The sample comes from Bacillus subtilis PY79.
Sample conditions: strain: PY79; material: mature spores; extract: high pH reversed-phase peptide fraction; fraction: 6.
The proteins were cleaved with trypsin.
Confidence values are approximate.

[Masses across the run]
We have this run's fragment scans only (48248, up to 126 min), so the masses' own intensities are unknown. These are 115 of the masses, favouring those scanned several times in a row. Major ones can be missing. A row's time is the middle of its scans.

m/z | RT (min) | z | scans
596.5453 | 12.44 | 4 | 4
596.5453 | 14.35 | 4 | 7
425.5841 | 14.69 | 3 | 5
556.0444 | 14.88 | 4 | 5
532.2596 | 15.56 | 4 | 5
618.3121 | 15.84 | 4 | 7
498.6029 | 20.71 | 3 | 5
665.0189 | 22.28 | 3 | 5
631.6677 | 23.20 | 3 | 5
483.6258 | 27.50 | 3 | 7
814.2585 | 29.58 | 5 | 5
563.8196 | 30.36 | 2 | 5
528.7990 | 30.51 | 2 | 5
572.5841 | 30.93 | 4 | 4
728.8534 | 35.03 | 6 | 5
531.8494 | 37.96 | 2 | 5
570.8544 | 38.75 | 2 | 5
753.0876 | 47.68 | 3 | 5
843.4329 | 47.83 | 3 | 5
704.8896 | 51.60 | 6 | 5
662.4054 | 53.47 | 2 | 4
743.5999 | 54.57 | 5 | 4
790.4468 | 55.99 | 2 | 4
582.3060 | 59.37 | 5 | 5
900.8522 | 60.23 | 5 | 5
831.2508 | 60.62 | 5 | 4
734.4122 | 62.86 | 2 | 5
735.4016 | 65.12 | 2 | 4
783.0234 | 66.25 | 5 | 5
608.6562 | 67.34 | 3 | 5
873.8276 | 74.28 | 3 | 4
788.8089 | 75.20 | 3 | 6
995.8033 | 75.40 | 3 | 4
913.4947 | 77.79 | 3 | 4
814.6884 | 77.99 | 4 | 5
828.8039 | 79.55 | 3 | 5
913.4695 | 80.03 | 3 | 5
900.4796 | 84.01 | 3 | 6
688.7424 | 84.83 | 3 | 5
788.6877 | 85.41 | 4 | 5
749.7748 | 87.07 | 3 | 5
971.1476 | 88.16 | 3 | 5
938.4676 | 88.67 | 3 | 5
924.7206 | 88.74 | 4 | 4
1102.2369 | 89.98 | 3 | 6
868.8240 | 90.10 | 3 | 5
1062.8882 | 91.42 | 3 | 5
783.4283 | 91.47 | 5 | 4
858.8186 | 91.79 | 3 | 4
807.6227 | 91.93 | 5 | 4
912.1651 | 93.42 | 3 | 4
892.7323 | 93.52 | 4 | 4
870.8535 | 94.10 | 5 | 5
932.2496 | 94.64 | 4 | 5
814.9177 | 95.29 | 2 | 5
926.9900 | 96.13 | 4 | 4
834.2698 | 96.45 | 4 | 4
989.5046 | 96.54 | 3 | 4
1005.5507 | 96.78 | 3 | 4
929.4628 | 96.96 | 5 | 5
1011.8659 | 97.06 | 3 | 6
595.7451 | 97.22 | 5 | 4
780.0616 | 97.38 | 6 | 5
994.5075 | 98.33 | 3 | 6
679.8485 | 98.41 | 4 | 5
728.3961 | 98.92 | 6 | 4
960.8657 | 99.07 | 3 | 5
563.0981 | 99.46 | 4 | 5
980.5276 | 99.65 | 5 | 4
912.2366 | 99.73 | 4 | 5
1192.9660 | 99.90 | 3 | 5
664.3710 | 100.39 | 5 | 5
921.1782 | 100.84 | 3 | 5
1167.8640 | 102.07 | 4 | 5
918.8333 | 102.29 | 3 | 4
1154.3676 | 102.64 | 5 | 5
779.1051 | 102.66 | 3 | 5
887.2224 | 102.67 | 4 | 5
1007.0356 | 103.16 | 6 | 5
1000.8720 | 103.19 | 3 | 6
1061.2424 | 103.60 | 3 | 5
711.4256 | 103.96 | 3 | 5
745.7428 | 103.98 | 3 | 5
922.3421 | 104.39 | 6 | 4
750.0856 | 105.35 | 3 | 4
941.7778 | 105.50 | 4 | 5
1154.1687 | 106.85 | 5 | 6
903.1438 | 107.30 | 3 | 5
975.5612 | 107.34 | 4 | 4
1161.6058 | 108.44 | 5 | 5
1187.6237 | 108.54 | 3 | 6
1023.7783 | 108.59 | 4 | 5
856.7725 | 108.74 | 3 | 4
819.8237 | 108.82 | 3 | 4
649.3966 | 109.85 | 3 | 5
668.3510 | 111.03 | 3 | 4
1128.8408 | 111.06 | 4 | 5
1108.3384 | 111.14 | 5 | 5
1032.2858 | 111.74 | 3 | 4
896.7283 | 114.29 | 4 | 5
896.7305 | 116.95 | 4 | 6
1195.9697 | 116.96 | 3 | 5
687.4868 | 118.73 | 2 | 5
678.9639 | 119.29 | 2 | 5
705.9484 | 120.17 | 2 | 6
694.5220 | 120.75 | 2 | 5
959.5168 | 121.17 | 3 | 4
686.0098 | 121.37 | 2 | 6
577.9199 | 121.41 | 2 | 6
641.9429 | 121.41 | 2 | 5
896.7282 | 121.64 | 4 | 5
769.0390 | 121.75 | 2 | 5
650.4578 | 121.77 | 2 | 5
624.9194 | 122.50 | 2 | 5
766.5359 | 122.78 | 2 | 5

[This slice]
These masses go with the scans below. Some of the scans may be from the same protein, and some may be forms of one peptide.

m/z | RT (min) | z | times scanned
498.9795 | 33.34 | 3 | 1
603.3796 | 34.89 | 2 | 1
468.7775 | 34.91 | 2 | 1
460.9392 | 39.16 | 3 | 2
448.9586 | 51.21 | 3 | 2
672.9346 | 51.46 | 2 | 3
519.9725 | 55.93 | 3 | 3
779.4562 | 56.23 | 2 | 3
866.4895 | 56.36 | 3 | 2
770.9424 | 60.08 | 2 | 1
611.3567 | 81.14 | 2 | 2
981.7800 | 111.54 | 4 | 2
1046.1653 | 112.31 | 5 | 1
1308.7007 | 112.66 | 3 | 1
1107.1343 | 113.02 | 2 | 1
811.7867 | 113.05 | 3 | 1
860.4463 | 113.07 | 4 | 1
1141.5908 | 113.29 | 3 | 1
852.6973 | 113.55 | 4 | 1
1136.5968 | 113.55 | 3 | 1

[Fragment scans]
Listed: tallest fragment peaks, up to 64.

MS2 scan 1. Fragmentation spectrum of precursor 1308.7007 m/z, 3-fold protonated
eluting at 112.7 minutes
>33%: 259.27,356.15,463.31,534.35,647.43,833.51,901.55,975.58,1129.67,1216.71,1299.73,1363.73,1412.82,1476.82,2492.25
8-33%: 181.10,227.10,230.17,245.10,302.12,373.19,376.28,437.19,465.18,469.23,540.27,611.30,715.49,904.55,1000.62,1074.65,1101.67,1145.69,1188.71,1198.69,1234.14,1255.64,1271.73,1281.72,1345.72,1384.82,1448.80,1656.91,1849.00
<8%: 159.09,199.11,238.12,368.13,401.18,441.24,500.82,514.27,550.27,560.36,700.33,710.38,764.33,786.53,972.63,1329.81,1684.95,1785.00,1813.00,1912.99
Labelled peaks: 376.28 (y1 +K(tmt)), 463.31 (y2 +S), 534.35 (y3 +A), 647.43 (y4 +L), 833.51 (y5 +W), 904.55 (y6 +A), 975.58 (y7 +A), 1074.65 (y8 +V), 1145.69 (y9 +A), 1329.81 (y11 +IA), 1684.95 (y14 +PEE), 715.49 (b2 +(tmt)-QK(tmt)), 786.53 (b3 +A), 901.55 (b4 +D), 1000.62 (b5 +V), 500.82 (b5²⁺), 1129.67 (b6 +E), 1363.73 (b8 +SM(ox)), 1476.82 (b9 +I), 1198.69 (b7-H2O), 1299.73 (b8-CH4SO), 1345.72 (b8-H2O), 1412.82 (b9-CH4SO), 1656.91 (b11-CH4SO), 972.63 (a5), 1101.67 (a6), 199.11 (int. EP-CO), 227.10 (int. EP), 245.10 (int. PM(ox)), 302.12 (int. PM(ox)G), 356.15 (int. EPE), 368.13 (int. M(ox)GY), 465.18 (int. PM(ox)GY), 469.23 (int. PEEI), 540.27 (int. PEEIA), 611.30 (int. PEEIAA), 159.09 (immonium W), 230.17 (whole tag)
Call: (tmt)-QK(tmt)ADVESM(ox)IPM(ox)GYIGEPEEIAAVAAWLASK(tmt), very high

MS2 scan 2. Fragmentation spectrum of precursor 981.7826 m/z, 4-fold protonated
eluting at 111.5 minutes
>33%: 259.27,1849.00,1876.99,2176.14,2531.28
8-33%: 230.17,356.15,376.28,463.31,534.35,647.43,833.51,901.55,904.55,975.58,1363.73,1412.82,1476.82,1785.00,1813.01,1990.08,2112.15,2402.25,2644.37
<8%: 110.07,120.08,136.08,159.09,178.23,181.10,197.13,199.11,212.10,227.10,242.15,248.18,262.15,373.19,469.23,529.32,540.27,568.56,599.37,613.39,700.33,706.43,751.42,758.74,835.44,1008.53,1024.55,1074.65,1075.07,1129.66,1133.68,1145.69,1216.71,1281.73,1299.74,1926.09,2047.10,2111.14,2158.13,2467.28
Same neutral mass as scan 1, at another charge. Shared peaks include scan 1's y2, y3, y4, y5, y6, y7, y8 and y9.
Labelled peaks: 376.28 (y1 +K(tmt)), 463.31 (y2 +S), 534.35 (y3 +A), 647.43 (y4 +L), 833.51 (y5 +W), 904.55 (y6 +A), 975.58 (y7 +A), 1074.65 (y8 +V), 1145.69 (y9 +A), 901.55 (b4), 1129.66 (b6 +VE), 1216.71 (b7 +S), 1363.73 (b8 +M(ox)), 1476.82 (b9 +I), 529.32 (y8-NH3²⁺), 1299.74 (b8-CH4SO), 1412.82 (b9-CH4SO), 1876.99 (b13-CH4SO), 1990.08 (b14-CH4SO), 2047.10 (b15-CH4SO), 2176.14 (b16-CH4SO), 2402.25 (b18-CH4SO), 2531.28 (b19-CH4SO), 2644.37 (b20-CH4SO), 242.15 (int. AAV), 356.15 (int. EPE), 469.23 (int. PEEI), 540.27 (int. PEEIA), 136.08 (immonium Y), 159.09 (immonium W), 230.17 (whole tag)
Call: (tmt)-QK(tmt)ADVESM(ox)IPM(ox)GYIGEPEEIAAVAAWLASK(tmt), high

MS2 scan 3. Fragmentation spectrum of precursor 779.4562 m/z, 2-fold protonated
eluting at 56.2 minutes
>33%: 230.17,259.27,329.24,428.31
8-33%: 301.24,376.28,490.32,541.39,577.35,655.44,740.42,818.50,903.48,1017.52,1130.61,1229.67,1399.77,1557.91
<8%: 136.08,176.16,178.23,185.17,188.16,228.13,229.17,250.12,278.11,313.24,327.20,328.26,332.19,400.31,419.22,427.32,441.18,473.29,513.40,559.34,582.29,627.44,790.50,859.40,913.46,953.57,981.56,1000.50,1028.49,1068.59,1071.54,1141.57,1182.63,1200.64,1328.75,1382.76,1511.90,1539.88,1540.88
Labelled peaks: 376.28 (y1 +K(tmt)), 490.32 (y2 +N), 577.35 (y3 +S), 740.42 (y4 +Y), 903.48 (y5 +Y), 1017.52 (y6 +N), 1130.61 (y7 +I), 1229.67 (y8 +V), 329.24 (b1 +(tmt)-V), 428.31 (b2 +V), 541.39 (b3 +I), 655.44 (b4 +N), 818.50 (b5 +Y), 981.56 (b6 +Y), 1068.59 (b7 +S), 473.29 (y2-NH3), 559.34 (y3-H2O), 1000.50 (y6-NH3), 301.24 (a1), 400.31 (a2), 513.40 (a3), 627.44 (a4), 790.50 (a5), 953.57 (a6), 1557.91 (parent), 228.13 (int. IN), 250.12 (int. NY-CO), 278.11 (int. NY), 327.20 (int. VIN), 441.18 (int. NYY), 136.08 (immonium Y), 230.17 (whole tag)
Call: (tmt)-VVINYYSNK(tmt), very high

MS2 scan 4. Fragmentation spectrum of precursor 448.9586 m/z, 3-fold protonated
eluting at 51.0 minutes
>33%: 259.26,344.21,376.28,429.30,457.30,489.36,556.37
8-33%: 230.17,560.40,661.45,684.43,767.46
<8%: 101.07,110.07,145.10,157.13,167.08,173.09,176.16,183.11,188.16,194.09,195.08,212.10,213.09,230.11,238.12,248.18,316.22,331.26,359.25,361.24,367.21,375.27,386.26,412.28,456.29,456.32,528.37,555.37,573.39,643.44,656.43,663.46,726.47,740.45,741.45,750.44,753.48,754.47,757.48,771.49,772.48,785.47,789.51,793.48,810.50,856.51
Labelled peaks: 376.28 (y1 +K(tmt)), 489.36 (y2 +I), 560.40 (y3 +A), 661.45 (y4 +T), 789.51 (y5 +Q), 344.21 (b1 +(tmt)-N), 457.30 (b2 +I), 556.37 (b3 +V), 684.43 (b4 +Q), 785.47 (b5 +T), 856.51 (b6 +A), 359.25 (y1-NH3), 643.44 (y4-H2O), 771.49 (y5-H2O), 772.48 (y5-NH3), 767.46 (b5-H2O), 316.22 (a1), 429.30 (a2), 528.37 (a3), 656.43 (a4), 757.48 (a5), 145.10 (int. TA-CO), 173.09 (int. TA), 212.10 (int. QT-H2O), 230.11 (int. QT), 101.07 (immonium Q), 230.17 (whole tag)
Call: (tmt)-NIVQTAIK(tmt), very high

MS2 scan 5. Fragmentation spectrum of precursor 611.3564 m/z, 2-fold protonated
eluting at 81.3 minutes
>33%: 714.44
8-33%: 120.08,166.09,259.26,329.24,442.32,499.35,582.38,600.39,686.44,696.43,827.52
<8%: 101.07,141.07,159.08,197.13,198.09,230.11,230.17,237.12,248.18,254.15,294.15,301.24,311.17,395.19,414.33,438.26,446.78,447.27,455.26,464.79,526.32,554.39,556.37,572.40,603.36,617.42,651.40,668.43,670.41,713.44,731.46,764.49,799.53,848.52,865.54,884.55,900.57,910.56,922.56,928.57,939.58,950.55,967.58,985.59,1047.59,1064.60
Labelled peaks: 166.09 (y1 +F), 237.12 (y2 +A), 294.15 (y3 +G), 395.19 (y4 +T), 329.24 (b1 +(tmt)-V), 442.32 (b2 +I), 499.35 (b3 +G), 600.39 (b4 +T), 714.44 (b5 +N), 827.52 (b6 +L), 928.57 (b7 +T), 985.59 (b8 +G), 582.38 (b4-H2O), 696.43 (b5-H2O), 910.56 (b7-H2O), 967.58 (b8-H2O), 301.24 (a1), 414.33 (a2), 572.40 (a4), 686.44 (a5), 799.53 (a6), 900.57 (a7), 141.07 (int. GT-H2O), 159.08 (int. GT), 230.11 (int. TGA), 120.08 (immonium F), 230.17 (whole tag)
Call: (tmt)-VIGTNLTGAF, very high

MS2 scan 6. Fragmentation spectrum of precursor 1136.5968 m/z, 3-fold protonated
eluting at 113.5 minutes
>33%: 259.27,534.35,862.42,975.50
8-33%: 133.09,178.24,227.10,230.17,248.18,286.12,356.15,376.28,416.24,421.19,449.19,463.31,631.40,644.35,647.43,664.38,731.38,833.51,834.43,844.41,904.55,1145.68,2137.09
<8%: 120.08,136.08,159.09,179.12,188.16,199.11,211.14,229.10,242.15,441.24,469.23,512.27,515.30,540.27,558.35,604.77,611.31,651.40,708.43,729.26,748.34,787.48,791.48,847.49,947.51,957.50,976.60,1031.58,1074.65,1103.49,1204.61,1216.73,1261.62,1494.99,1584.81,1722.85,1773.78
Labelled peaks: 376.28 (y1 +K(tmt)), 463.31 (y2 +S), 534.35 (y3 +A), 647.43 (y4 +L), 833.51 (y5 +W), 904.55 (y6 +A), 1074.65 (y8 +VA), 1145.68 (y9 +A), 1216.73 (y10 +A), 416.24 (b2 +(tmt)-AD), 515.30 (b3 +V), 644.35 (b4 +E), 731.38 (b5 +S), 862.42 (b6 +M), 975.50 (b7 +I), 844.41 (b6-H2O), 957.50 (b7-H2O), 834.43 (a6), 947.51 (a7), 199.11 (int. EP-CO), 211.14 (int. IP), 227.10 (int. EP), 229.10 (int. PM), 242.15 (int. AAV), 286.12 (int. PMG), 356.15 (int. EPE), 449.19 (int. PMGY), 469.23 (int. PEEI), 540.27 (int. PEEIA), 611.31 (int. PEEIAA), 136.08 (immonium Y), 159.09 (immonium W), 230.17 (whole tag)
Call: (tmt)-ADVESMIPMGYIGEPEEIAAVAAWLASK(tmt) via the M+1 peak, very high

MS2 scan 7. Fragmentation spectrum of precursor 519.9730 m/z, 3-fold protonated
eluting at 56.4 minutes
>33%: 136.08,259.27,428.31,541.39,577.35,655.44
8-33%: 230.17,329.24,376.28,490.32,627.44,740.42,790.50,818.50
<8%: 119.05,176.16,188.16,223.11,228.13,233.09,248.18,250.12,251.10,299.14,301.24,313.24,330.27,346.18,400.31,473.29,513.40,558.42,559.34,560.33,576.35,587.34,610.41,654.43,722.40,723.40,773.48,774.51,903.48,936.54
The same neutral mass as scan 3, in a different charge state and at about the same time. Shared peaks include that scan's b3, b4, b5, y1, y2, y3, y4 and y5.
Labelled peaks: 376.28 (y1 +K(tmt)), 490.32 (y2 +N), 577.35 (y3 +S), 740.42 (y4 +Y), 903.48 (y5 +Y), 329.24 (b1 +(tmt)-V), 428.31 (b2 +V), 541.39 (b3 +I), 655.44 (b4 +N), 818.50 (b5 +Y), 473.29 (y2-NH3), 559.34 (y3-H2O), 560.33 (y3-NH3), 722.40 (y4-H2O), 301.24 (a1), 400.31 (a2), 513.40 (a3), 627.44 (a4), 790.50 (a5), 223.11 (int. YS-CO), 228.13 (int. IN), 233.09 (int. YS-H2O), 251.10 (int. YS), 136.08 (immonium Y), 230.17 (whole tag)
Call: (tmt)-VVINYYSNK(tmt), very high

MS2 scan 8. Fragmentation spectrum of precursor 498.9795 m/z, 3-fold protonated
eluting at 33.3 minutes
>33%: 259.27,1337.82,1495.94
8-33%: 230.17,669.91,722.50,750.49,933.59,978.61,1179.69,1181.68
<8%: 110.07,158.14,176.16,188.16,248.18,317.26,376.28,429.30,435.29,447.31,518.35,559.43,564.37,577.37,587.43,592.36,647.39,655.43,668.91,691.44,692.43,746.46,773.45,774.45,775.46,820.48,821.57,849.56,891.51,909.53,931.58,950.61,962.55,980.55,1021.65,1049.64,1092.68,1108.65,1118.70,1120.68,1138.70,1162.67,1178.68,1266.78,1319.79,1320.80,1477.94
Labelled peaks: 376.28 (y1 +K(tmt)), 447.31 (y2 +A), 1118.70 (y6), 429.30 (y2-H2O), 230.17 (whole tag)
Call: (tmt)-FGK(tmt)EQAK(tmt), low

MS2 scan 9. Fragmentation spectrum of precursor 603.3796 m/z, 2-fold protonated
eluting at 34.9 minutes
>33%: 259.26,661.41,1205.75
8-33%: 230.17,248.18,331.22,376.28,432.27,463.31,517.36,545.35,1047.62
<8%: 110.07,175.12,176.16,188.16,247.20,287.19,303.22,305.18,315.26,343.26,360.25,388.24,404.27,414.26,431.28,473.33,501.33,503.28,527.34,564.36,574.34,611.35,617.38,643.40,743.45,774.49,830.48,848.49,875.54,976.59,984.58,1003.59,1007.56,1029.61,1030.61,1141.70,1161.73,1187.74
Labelled peaks: 376.28 (y1 +K(tmt)), 661.41 (y4 +VEG), 774.49 (y5 +L), 875.54 (y6 +T), 331.22 (b1 +(tmt)-T), 432.27 (b2 +T), 545.35 (b3 +L), 830.48 (b6 +VEG), 643.40 (y4-H2O), 414.26 (b2-H2O), 527.34 (b3-H2O), 303.22 (a1), 404.27 (a2), 517.36 (a3), 1205.75 (parent), 230.17 (whole tag)
Call: (tmt)-TTLVEGK(tmt), moderate

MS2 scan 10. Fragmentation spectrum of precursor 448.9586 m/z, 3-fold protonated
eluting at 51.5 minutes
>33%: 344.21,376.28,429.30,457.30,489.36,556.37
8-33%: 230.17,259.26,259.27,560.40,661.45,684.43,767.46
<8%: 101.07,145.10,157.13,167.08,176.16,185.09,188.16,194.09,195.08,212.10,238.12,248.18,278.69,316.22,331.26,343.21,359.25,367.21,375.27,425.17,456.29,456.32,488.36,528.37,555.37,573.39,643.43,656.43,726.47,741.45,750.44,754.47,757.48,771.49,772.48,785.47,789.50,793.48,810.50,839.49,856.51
Same precursor as scan 4. Recurring here: scan 4's b4, b5, b6, y1, y2, y3, y4 and y5.
Labelled peaks: 376.28 (y1 +K(tmt)), 489.36 (y2 +I), 560.40 (y3 +A), 661.45 (y4 +T), 789.50 (y5 +Q), 344.21 (b1 +(tmt)-N), 457.30 (b2 +I), 556.37 (b3 +V), 684.43 (b4 +Q), 785.47 (b5 +T), 856.51 (b6 +A), 359.25 (y1-NH3), 643.43 (y4-H2O), 771.49 (y5-H2O), 772.48 (y5-NH3), 767.46 (b5-H2O), 839.49 (b6-NH3), 316.22 (a1), 429.30 (a2), 528.37 (a3), 656.43 (a4), 757.48 (a5), 101.07 (immonium Q), 230.17 (whole tag)
Call: (tmt)-NIVQTAIK(tmt), very high

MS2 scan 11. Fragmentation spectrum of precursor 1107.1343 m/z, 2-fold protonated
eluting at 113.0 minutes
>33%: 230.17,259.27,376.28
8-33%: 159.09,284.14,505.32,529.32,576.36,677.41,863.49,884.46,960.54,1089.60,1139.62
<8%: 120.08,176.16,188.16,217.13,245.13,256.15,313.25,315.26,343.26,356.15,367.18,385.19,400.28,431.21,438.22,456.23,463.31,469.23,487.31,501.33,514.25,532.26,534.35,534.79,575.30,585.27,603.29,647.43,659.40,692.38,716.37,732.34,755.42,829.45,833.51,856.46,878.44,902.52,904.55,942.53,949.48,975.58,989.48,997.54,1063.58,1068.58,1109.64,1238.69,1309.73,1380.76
Compared with scan 1, this peptide measures about 1710.83 Da lighter. The peaks in common include that scan's y1, y2, y3, y4, y5, y6 and y7.
Labelled peaks: 376.28 (y1 +K(tmt)), 463.31 (y2 +S), 534.35 (y3 +A), 647.43 (y4 +L), 833.51 (y5 +W), 904.55 (y6 +A), 975.58 (y7 +A), 343.26 (b1 +(tmt)-I), 400.28 (b2 +G), 529.32 (b3 +E), 755.42 (b5 +PE), 884.46 (b6 +E), 997.54 (b7 +I), 1068.58 (b8 +A), 1139.62 (b9 +A), 1238.69 (b10 +V), 1309.73 (b11 +A), 1380.76 (b12 +A), 315.26 (a1), 501.33 (a3), 856.46 (a6), 356.15 (int. EPE), 469.23 (int. PEEI), 159.09 (immonium W), 230.17 (whole tag)
Call: (tmt)-IGEPEEIAAVAAWLASK(tmt), very high

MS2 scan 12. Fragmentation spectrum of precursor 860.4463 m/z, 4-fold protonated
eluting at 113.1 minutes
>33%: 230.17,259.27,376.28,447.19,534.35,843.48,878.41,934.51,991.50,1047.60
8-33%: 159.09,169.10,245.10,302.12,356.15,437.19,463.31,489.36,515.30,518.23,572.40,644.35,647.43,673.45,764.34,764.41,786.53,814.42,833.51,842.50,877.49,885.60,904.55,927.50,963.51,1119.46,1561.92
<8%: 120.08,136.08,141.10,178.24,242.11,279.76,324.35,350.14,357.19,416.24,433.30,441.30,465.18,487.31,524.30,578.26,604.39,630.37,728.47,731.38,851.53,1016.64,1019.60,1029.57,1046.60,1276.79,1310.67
Against scan 1, this peptide measures about 485.32 Da lighter. The peaks in common include scan 1's y1, y2, y3, y4, y5 and y6. Shifted by that mass: that scan's b4 to 416.24 (b2 here), b5 to 515.30 (b3 here), b6 to 644.35 (b4 here), b8 to 878.41 (b6 here), b9 to 991.50 (b7 here).
Labelled peaks: 376.28 (y1 +K(tmt)), 463.31 (y2 +S), 534.35 (y3 +A), 647.43 (y4 +L), 833.51 (y5 +W), 904.55 (y6 +A), 416.24 (b2 +(tmt)-AD), 515.30 (b3 +V), 644.35 (b4 +E), 731.38 (b5 +S), 878.41 (b6 +M(ox)), 991.50 (b7 +I), 927.50 (y16-NH3²⁺), 814.42 (b6-CH4SO), 487.31 (a3), 963.51 (a7), 302.12 (int. PM(ox)G), 356.15 (int. EPE), 465.18 (int. PM(ox)GY), 578.26 (int. PM(ox)GYI), 136.08 (immonium Y), 159.09 (immonium W), 230.17 (whole tag)
Call: (tmt)-ADVESM(ox)IPM(ox)GYIGEPEEIAAVAAWLASK(tmt), high

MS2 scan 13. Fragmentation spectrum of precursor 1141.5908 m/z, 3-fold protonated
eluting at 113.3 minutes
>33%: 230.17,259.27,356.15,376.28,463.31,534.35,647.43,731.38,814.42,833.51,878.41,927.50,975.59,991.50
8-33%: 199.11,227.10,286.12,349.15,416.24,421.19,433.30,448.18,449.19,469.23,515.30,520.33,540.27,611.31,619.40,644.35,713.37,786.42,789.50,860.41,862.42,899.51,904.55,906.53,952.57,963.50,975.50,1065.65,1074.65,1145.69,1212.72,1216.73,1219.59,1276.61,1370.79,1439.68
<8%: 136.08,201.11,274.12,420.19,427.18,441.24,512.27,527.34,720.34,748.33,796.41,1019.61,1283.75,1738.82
Compared with scan 12, this peptide measures about 16.01 Da lighter. Recurring here: scan 12's b6, b7, y1, y2, y3, y4, y5 and y6.
Labelled peaks: 376.28 (y1 +K(tmt)), 463.31 (y2 +S), 534.35 (y3 +A), 647.43 (y4 +L), 833.51 (y5 +W), 904.55 (y6 +A), 975.59 (y7 +A), 1074.65 (y8 +V), 1145.69 (y9 +A), 1216.73 (y10 +A), 416.24 (b2 +(tmt)-AD), 515.30 (b3 +V), 644.35 (b4 +E), 731.38 (b5 +S), 878.41 (b6 +M(ox)), 991.50 (b7 +I), 1219.59 (b9 +PM), 1276.61 (b10 +G), 1439.68 (b11 +Y), 1738.82 (b14 +IGE), 927.50 (y16-NH3²⁺), 713.37 (b5-H2O), 814.42 (b6-CH4SO), 860.41 (b6-H2O), 963.50 (a7), 199.11 (int. EP-CO), 227.10 (int. EP), 286.12 (int. PMG), 356.15 (int. EPE), 449.19 (int. PMGY), 469.23 (int. PEEI), 540.27 (int. PEEIA), 611.31 (int. PEEIAA), 136.08 (immonium Y), 230.17 (whole tag)
Call: (tmt)-ADVESM(ox)IPMGYIGEPEEIAAVAAWLASK(tmt), very high

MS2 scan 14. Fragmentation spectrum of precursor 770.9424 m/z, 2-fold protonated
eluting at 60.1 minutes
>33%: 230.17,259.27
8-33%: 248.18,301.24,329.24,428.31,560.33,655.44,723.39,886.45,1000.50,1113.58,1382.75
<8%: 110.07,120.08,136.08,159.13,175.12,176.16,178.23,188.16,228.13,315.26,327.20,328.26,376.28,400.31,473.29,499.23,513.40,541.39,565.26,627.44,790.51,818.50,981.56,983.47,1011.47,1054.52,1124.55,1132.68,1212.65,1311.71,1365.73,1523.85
Relative to scan 7, the neutral mass is about 17.03 Da lighter. Shared peaks include scan 7's b1, b2, b3, b4, b5 and y1. Moved by the same mass: that scan's y2 to 473.29, y3 to 560.33, y4 to 723.39, y5 to 886.45.
Labelled peaks: 376.28 (y1 +K(tmt)), 473.29 (y2 +N(-nh3)), 560.33 (y3 +S), 723.39 (y4 +Y), 886.45 (y5 +Y), 1000.50 (y6 +N), 1113.58 (y7 +I), 1212.65 (y8 +V), 329.24 (b1 +(tmt)-V), 428.31 (b2 +V), 541.39 (b3 +I), 655.44 (b4 +N), 818.50 (b5 +Y), 981.56 (b6 +Y), 983.47 (y6-NH3), 301.24 (a1), 400.31 (a2), 513.40 (a3), 627.44 (a4), 790.51 (a5), 228.13 (int. IN), 327.20 (int. VIN), 136.08 (immonium Y), 230.17 (whole tag)
Call: (tmt)-VVINYYSN(-nh3)K(tmt), moderate

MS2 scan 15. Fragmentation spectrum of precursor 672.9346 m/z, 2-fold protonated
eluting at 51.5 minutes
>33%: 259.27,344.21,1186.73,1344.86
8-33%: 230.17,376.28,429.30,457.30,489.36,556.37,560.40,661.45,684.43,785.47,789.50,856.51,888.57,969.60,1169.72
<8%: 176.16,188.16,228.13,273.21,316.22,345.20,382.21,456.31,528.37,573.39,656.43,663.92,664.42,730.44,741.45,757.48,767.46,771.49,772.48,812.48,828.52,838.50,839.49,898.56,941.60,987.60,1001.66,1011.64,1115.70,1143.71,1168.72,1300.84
The same neutral mass as scan 4, in a different charge state. Shared peaks include scan 4's b4, b5, b6, y1, y2, y3, y4 and y5.
Labelled peaks: 376.28 (y1 +K(tmt)), 489.36 (y2 +I), 560.40 (y3 +A), 661.45 (y4 +T), 789.50 (y5 +Q), 888.57 (y6 +V), 1001.66 (y7 +I), 344.21 (b1 +(tmt)-N), 457.30 (b2 +I), 556.37 (b3 +V), 684.43 (b4 +Q), 785.47 (b5 +T), 856.51 (b6 +A), 969.60 (b7 +I), 771.49 (y5-H2O), 772.48 (y5-NH3), 767.46 (b5-H2O), 838.50 (b6-H2O), 839.49 (b6-NH3), 316.22 (a1), 429.30 (a2), 528.37 (a3), 656.43 (a4), 757.48 (a5), 828.52 (a6), 941.60 (a7), 664.42 (parent-NH3²⁺), 1344.86 (parent), 228.13 (int. VQ), 230.17 (whole tag)
Call: (tmt)-NIVQTAIK(tmt), very high

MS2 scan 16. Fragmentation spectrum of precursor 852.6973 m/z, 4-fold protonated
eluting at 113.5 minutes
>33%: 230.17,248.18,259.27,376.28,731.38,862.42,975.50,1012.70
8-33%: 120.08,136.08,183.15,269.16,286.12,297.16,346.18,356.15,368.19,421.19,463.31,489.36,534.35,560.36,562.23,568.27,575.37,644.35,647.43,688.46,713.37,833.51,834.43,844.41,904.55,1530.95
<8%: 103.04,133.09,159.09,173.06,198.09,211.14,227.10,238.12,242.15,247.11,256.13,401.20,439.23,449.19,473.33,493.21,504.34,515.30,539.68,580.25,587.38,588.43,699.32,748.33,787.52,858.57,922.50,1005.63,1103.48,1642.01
Labelled peaks: 376.28 (y1 +K(tmt)), 463.31 (y2 +S), 534.35 (y3 +A), 647.43 (y4 +L), 833.51 (y5 +W), 904.55 (y6 +A), 515.30 (b3 +(tmt)-ADV), 644.35 (b4 +E), 731.38 (b5 +S), 862.42 (b6 +M), 975.50 (b7 +I), 713.37 (b5-H2O), 844.41 (b6-H2O), 834.43 (a6), 242.15 (int. AAV), 286.12 (int. PMG), 356.15 (int. EPE), 449.19 (int. PMGY), 136.08 (immonium Y), 159.09 (immonium W), 230.17 (whole tag)
Call: (tmt)-ADVESMIPMGYIGEPEEIAAVAAWLASK(tmt) via the M+1 peak, high

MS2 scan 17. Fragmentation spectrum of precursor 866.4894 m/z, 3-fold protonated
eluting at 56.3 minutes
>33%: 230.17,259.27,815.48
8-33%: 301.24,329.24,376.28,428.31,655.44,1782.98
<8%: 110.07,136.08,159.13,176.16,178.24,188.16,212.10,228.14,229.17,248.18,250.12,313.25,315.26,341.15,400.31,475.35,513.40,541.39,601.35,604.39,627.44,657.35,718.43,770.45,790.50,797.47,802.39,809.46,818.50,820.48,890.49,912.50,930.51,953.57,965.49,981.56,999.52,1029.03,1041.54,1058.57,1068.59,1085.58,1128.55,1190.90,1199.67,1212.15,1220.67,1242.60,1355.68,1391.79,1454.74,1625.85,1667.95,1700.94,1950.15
Relative to scan 3, this peptide measures about 1039.55 Da heavier. Recurring here: scan 3's b1, b2, b3, b4, b5, b6, b7 and y1.
Labelled peaks: 376.28 (y1 +K(tmt)), 475.35 (y2 +V), 604.39 (y3 +E), 718.43 (y4 +N), 815.48 (y5 +P), 930.51 (y6 +D), 1058.57 (y7 +Q), 890.49 (y11²⁺), 1029.03 (y13²⁺ +NY), 1085.58 (y14²⁺ +I), 329.24 (b1 +(tmt)-V), 428.31 (b2 +V), 541.39 (b3 +I), 655.44 (b4 +N), 818.50 (b5 +Y), 981.56 (b6 +Y), 1068.59 (b7 +S), 770.45 (b9²⁺ +NK(tmt)), 1667.95 (b10 +Q), 1782.98 (b11 +D), 797.47 (y5-H2O), 912.50 (y6-H2O), 1041.54 (y7-NH3), 301.24 (a1), 400.31 (a2), 513.40 (a3), 627.44 (a4), 790.50 (a5), 953.57 (a6), 212.10 (int. PN), 228.14 (int. IN), 341.15 (int. QDP), 601.35 (int. K(tmt)QD), 136.08 (immonium Y), 230.17 (whole tag)
Call: (tmt)-VVINYYSNK(tmt)QDPNEVK(tmt), very high

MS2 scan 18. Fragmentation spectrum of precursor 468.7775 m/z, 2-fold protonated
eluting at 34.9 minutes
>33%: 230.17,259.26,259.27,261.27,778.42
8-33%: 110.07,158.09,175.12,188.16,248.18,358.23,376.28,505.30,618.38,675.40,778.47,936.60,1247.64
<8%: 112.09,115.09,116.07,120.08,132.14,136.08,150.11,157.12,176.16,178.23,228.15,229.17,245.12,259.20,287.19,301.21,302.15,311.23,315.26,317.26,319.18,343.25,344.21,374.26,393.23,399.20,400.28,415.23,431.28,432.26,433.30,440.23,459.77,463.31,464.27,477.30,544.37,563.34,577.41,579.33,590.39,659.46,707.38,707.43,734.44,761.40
Labelled peaks: 175.12 (y1 +R), 319.18 (y3 +GS), 432.26 (y4 +L), 287.19 (b1 +(tmt)-G), 358.23 (b2 +A), 505.30 (b3 +F), 618.38 (b4 +L), 675.40 (b5 +G), 158.09 (y1-NH3), 245.12 (y2-NH3), 302.15 (y3-NH3), 415.23 (y4-NH3), 259.20 (a1), 477.30 (a3), 590.39 (a4), 459.77 (parent-H2O²⁺), 112.09 (immonium R-NH3), 120.08 (immonium F), 230.17 (whole tag)
Call: (tmt)-GAFLGSR, very high

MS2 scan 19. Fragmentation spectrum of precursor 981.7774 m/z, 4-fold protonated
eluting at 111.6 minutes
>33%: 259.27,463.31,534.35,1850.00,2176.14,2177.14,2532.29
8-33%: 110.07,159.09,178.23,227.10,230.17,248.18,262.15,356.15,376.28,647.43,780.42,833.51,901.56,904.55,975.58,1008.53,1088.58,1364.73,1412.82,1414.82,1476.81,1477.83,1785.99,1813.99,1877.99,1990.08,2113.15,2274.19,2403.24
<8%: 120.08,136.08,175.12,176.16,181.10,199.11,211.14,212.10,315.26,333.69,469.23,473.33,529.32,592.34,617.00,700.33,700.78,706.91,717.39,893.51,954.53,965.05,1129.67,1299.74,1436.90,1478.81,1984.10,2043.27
The same neutral mass as scan 1, in a different charge state. Recurring here: that scan's b9, y1, y2, y3, y4, y5, y6 and y7.
Labelled peaks: 376.28 (y1 +K(tmt)), 463.31 (y2 +S), 534.35 (y3 +A), 647.43 (y4 +L), 833.51 (y5 +W), 904.55 (y6 +A), 975.58 (y7 +A), 1813.99 (y15), 1984.10 (y17 +IG), 901.56 (b4), 1129.67 (b6 +VE), 1476.81 (b9 +SM(ox)I), 529.32 (y8-NH3²⁺), 1299.74 (b8-CH4SO), 1412.82 (b9-CH4SO), 1990.08 (b14-CH4SO), 2176.14 (b16-CH4SO), 356.15 (int. EPE), 469.23 (int. PEEI), 136.08 (immonium Y), 159.09 (immonium W), 230.17 (whole tag), 2177.14 (b16-CH4SO 13C)
Call: (tmt)-QK(tmt)ADVESM(ox)IPM(ox)GYIGEPEEIAAVAAWLASK(tmt), high

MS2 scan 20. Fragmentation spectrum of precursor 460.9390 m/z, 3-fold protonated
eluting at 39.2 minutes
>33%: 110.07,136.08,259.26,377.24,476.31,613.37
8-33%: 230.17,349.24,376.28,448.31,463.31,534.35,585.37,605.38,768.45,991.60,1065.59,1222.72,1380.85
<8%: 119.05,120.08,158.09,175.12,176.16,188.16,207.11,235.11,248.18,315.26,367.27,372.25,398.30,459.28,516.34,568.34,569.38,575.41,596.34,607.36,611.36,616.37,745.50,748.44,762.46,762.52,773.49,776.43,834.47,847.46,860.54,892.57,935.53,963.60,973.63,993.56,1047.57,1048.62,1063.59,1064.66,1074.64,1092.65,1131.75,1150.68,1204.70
Labelled peaks: 376.28 (y1 +K(tmt)), 463.31 (y2 +S), 534.35 (y3 +A), 605.38 (y4 +A), 768.45 (y5 +Y), 377.24 (b1 +(tmt)-F), 476.31 (b2 +V), 613.37 (b3 +H), 776.43 (b4 +Y), 847.46 (b5 +A), 516.34 (y3-H2O), 349.24 (a1), 448.31 (a2), 585.37 (a3), 748.44 (a4), 207.11 (int. YA-CO), 235.11 (int. YA), 110.07 (immonium H), 120.08 (immonium F), 136.08 (immonium Y), 230.17 (whole tag)
Call: (tmt)-FVHYAASK(tmt), very high

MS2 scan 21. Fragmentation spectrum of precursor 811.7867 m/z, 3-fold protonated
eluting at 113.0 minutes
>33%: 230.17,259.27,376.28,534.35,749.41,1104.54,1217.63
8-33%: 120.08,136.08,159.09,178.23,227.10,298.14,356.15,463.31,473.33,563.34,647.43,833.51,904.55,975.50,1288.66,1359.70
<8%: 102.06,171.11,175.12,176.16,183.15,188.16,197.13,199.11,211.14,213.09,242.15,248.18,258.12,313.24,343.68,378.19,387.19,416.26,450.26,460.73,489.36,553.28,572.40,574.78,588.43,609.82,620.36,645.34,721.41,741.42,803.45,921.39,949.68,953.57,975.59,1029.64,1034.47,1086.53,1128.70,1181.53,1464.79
Against scan 11, this peptide measures about 220.08 Da heavier. Shared peaks include scan 11's y1, y2, y3, y4, y5, y6 and y7. Shifted by that mass: that scan's b1 to 563.34 (b3 here), b2 to 620.36 (b4 here), b3 to 749.41 (b5 here), b5 to 975.50 (b7 here), b6 to 1104.54 (b8 here).
Labelled peaks: 376.28 (y1 +K(tmt)), 463.31 (y2 +S), 534.35 (y3 +A), 647.43 (y4 +L), 833.51 (y5 +W), 904.55 (y6 +A), 975.59 (y7 +A), 450.26 (b2 +(tmt)-GY), 563.34 (b3 +I), 620.36 (b4 +G), 749.41 (b5 +E), 975.50 (b7 +PE), 1104.54 (b8 +E), 1217.63 (b9 +I), 1288.66 (b10 +A), 1359.70 (b11 +A), 1086.53 (b8-H2O), 721.41 (a5), 171.11 (int. IG), 199.11 (int. EP-CO), 227.10 (int. EP), 242.15 (int. AAV), 258.12 (int. AW), 356.15 (int. EPE), 102.06 (immonium E), 136.08 (immonium Y), 159.09 (immonium W), 230.17 (whole tag)
Call: (tmt)-GYIGEPEEIAAVAAWLASK(tmt), very high

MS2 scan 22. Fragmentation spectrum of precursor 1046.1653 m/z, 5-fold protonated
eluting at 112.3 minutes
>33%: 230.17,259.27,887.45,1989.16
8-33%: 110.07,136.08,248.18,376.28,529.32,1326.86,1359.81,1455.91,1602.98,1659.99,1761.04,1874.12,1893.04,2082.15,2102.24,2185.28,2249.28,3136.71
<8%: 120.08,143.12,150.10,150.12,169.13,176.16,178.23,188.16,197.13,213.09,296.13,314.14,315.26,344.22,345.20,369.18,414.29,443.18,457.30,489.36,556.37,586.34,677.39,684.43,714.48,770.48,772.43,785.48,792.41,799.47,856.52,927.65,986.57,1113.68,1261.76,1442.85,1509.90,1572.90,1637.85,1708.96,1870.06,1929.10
Against scan 15, the neutral mass is about 3881.94 Da heavier. The peaks in common include that scan's b1, b2, b3, b4, b5, b6 and y1.
Labelled peaks: 376.28 (y1 +K(tmt)), 677.39 (y3 +WD), 792.41 (y4 +D), 1359.81 (y7 +PLK(tmt)), 344.22 (b1 +(tmt)-N), 457.30 (b2 +I), 556.37 (b3 +V), 684.43 (b4 +Q), 785.48 (b5 +T), 856.52 (b6 +A), 1326.86 (b8 +IK(tmt)), 1455.91 (b9 +E), 1602.98 (b10 +F), 1659.99 (b11 +G), 1761.04 (b12 +T), 1874.12 (b13 +L), 1989.16 (b14 +D), 2102.24 (b15 +I), 2249.28 (b16 +M(ox)), 1442.85 (y8-CH4SO), 1708.96 (y10-CH4SO), 1893.04 (y12-CH4SO), 986.57 (b14-NH3²⁺), 2185.28 (b16-CH4SO), 169.13 (int. PV-CO), 197.13 (int. PV), 110.07 (immonium H), 120.08 (immonium F), 230.17 (whole tag)
Call: (tmt)-NIVQTAIK(tmt)EFGTLDIM(ox)INNAGLENPVPSHEM(ox)PLK(tmt)DWDK(tmt), very high

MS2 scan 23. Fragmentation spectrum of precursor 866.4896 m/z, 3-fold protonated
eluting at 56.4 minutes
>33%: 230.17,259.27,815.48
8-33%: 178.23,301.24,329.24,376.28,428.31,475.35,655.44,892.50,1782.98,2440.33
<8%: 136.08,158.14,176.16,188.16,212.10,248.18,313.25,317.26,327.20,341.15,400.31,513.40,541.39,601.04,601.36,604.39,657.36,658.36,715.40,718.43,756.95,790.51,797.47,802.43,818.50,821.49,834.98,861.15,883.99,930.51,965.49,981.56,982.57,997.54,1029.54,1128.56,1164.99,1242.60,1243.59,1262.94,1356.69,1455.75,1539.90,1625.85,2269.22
Same precursor as scan 17 and at about the same time. The peaks in common include that scan's b6, b11, y1, y2, y3, y4, y5 and y6.
Labelled peaks: 376.28 (y1 +K(tmt)), 475.35 (y2 +V), 604.39 (y3 +E), 718.43 (y4 +N), 815.48 (y5 +P), 930.51 (y6 +D), 2269.22 (y15), 329.24 (b1 +(tmt)-V), 428.31 (b2 +V), 541.39 (b3 +I), 655.44 (b4 +N), 818.50 (b5 +Y), 981.56 (b6 +Y), 1539.90 (b9 +SNK(tmt)), 1782.98 (b11 +QD), 997.54 (b13²⁺ +PN), 797.47 (y5-H2O), 301.24 (a1), 400.31 (a2), 513.40 (a3), 790.51 (a5), 212.10 (int. PN), 327.20 (int. VIN), 341.15 (int. QDP), 601.36 (int. K(tmt)QD), 715.40 (int. NK(tmt)QD), 136.08 (immonium Y), 230.17 (whole tag), 982.57 (b6 13C)
Call: (tmt)-VVINYYSNK(tmt)QDPNEVK(tmt), very high

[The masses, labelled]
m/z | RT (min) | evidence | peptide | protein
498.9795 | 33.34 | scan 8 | (tmt)-FGK(tmt)EQAK(tmt) (uncertain) | gdh, if the peptide is right
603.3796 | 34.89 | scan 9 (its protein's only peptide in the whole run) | (tmt)-TTLVEGK(tmt) (uncertain) | ytrA, if the peptide is right (rests on one peptide)
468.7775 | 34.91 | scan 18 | (tmt)-GAFLGSR | gdh
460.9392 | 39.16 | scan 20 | (tmt)-FVHYAASK(tmt) | gdh
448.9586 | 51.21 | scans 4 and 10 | (tmt)-NIVQTAIK(tmt) | gdh
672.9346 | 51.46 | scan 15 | (tmt)-NIVQTAIK(tmt) | gdh
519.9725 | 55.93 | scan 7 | (tmt)-VVINYYSNK(tmt) | gdh
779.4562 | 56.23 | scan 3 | (tmt)-VVINYYSNK(tmt) | gdh
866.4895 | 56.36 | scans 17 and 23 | (tmt)-VVINYYSNK(tmt)QDPNEVK(tmt) | gdh
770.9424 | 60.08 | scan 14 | (tmt)-VVINYYSN(-nh3)K(tmt) (uncertain) | gdh, if the peptide is right
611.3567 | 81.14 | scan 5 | (tmt)-VIGTNLTGAF | gdh
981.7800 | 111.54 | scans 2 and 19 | (tmt)-QK(tmt)ADVESM(ox)IPM(ox)GYIGEPEEIAAVAAWLASK(tmt) | gdh
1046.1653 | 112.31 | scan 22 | (tmt)-NIVQTAIK(tmt)EFGTLDIM(ox)INNAGLENPVPSHEM(ox)PLK(tmt)DWDK(tmt) | gdh
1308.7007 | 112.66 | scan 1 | (tmt)-QK(tmt)ADVESM(ox)IPM(ox)GYIGEPEEIAAVAAWLASK(tmt) | gdh
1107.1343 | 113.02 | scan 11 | (tmt)-IGEPEEIAAVAAWLASK(tmt) | gdh
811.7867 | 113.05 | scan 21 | (tmt)-GYIGEPEEIAAVAAWLASK(tmt) | gdh
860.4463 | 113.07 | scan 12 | (tmt)-ADVESM(ox)IPM(ox)GYIGEPEEIAAVAAWLASK(tmt) | gdh
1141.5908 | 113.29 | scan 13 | (tmt)-ADVESM(ox)IPMGYIGEPEEIAAVAAWLASK(tmt) | gdh
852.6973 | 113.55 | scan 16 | (tmt)-ADVESMIPMGYIGEPEEIAAVAAWLASK(tmt) via the M+1 peak | gdh
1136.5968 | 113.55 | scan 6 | (tmt)-ADVESMIPMGYIGEPEEIAAVAAWLASK(tmt) via the M+1 peak | gdh

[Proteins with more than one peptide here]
- Scans 1, 2, 3, 4, 5, 6, 7, 10, 11, 12, 13, 15, 16, 17, 18, 19, 20, 21, 22 and 23: 11 peptides of Glucose 1-dehydrogenase (gdh, P12310). These scans cover residues 34-49, 74-125, 155-162 and 205-234 of its 261 residues. Scans 8 and 14 may belong here too.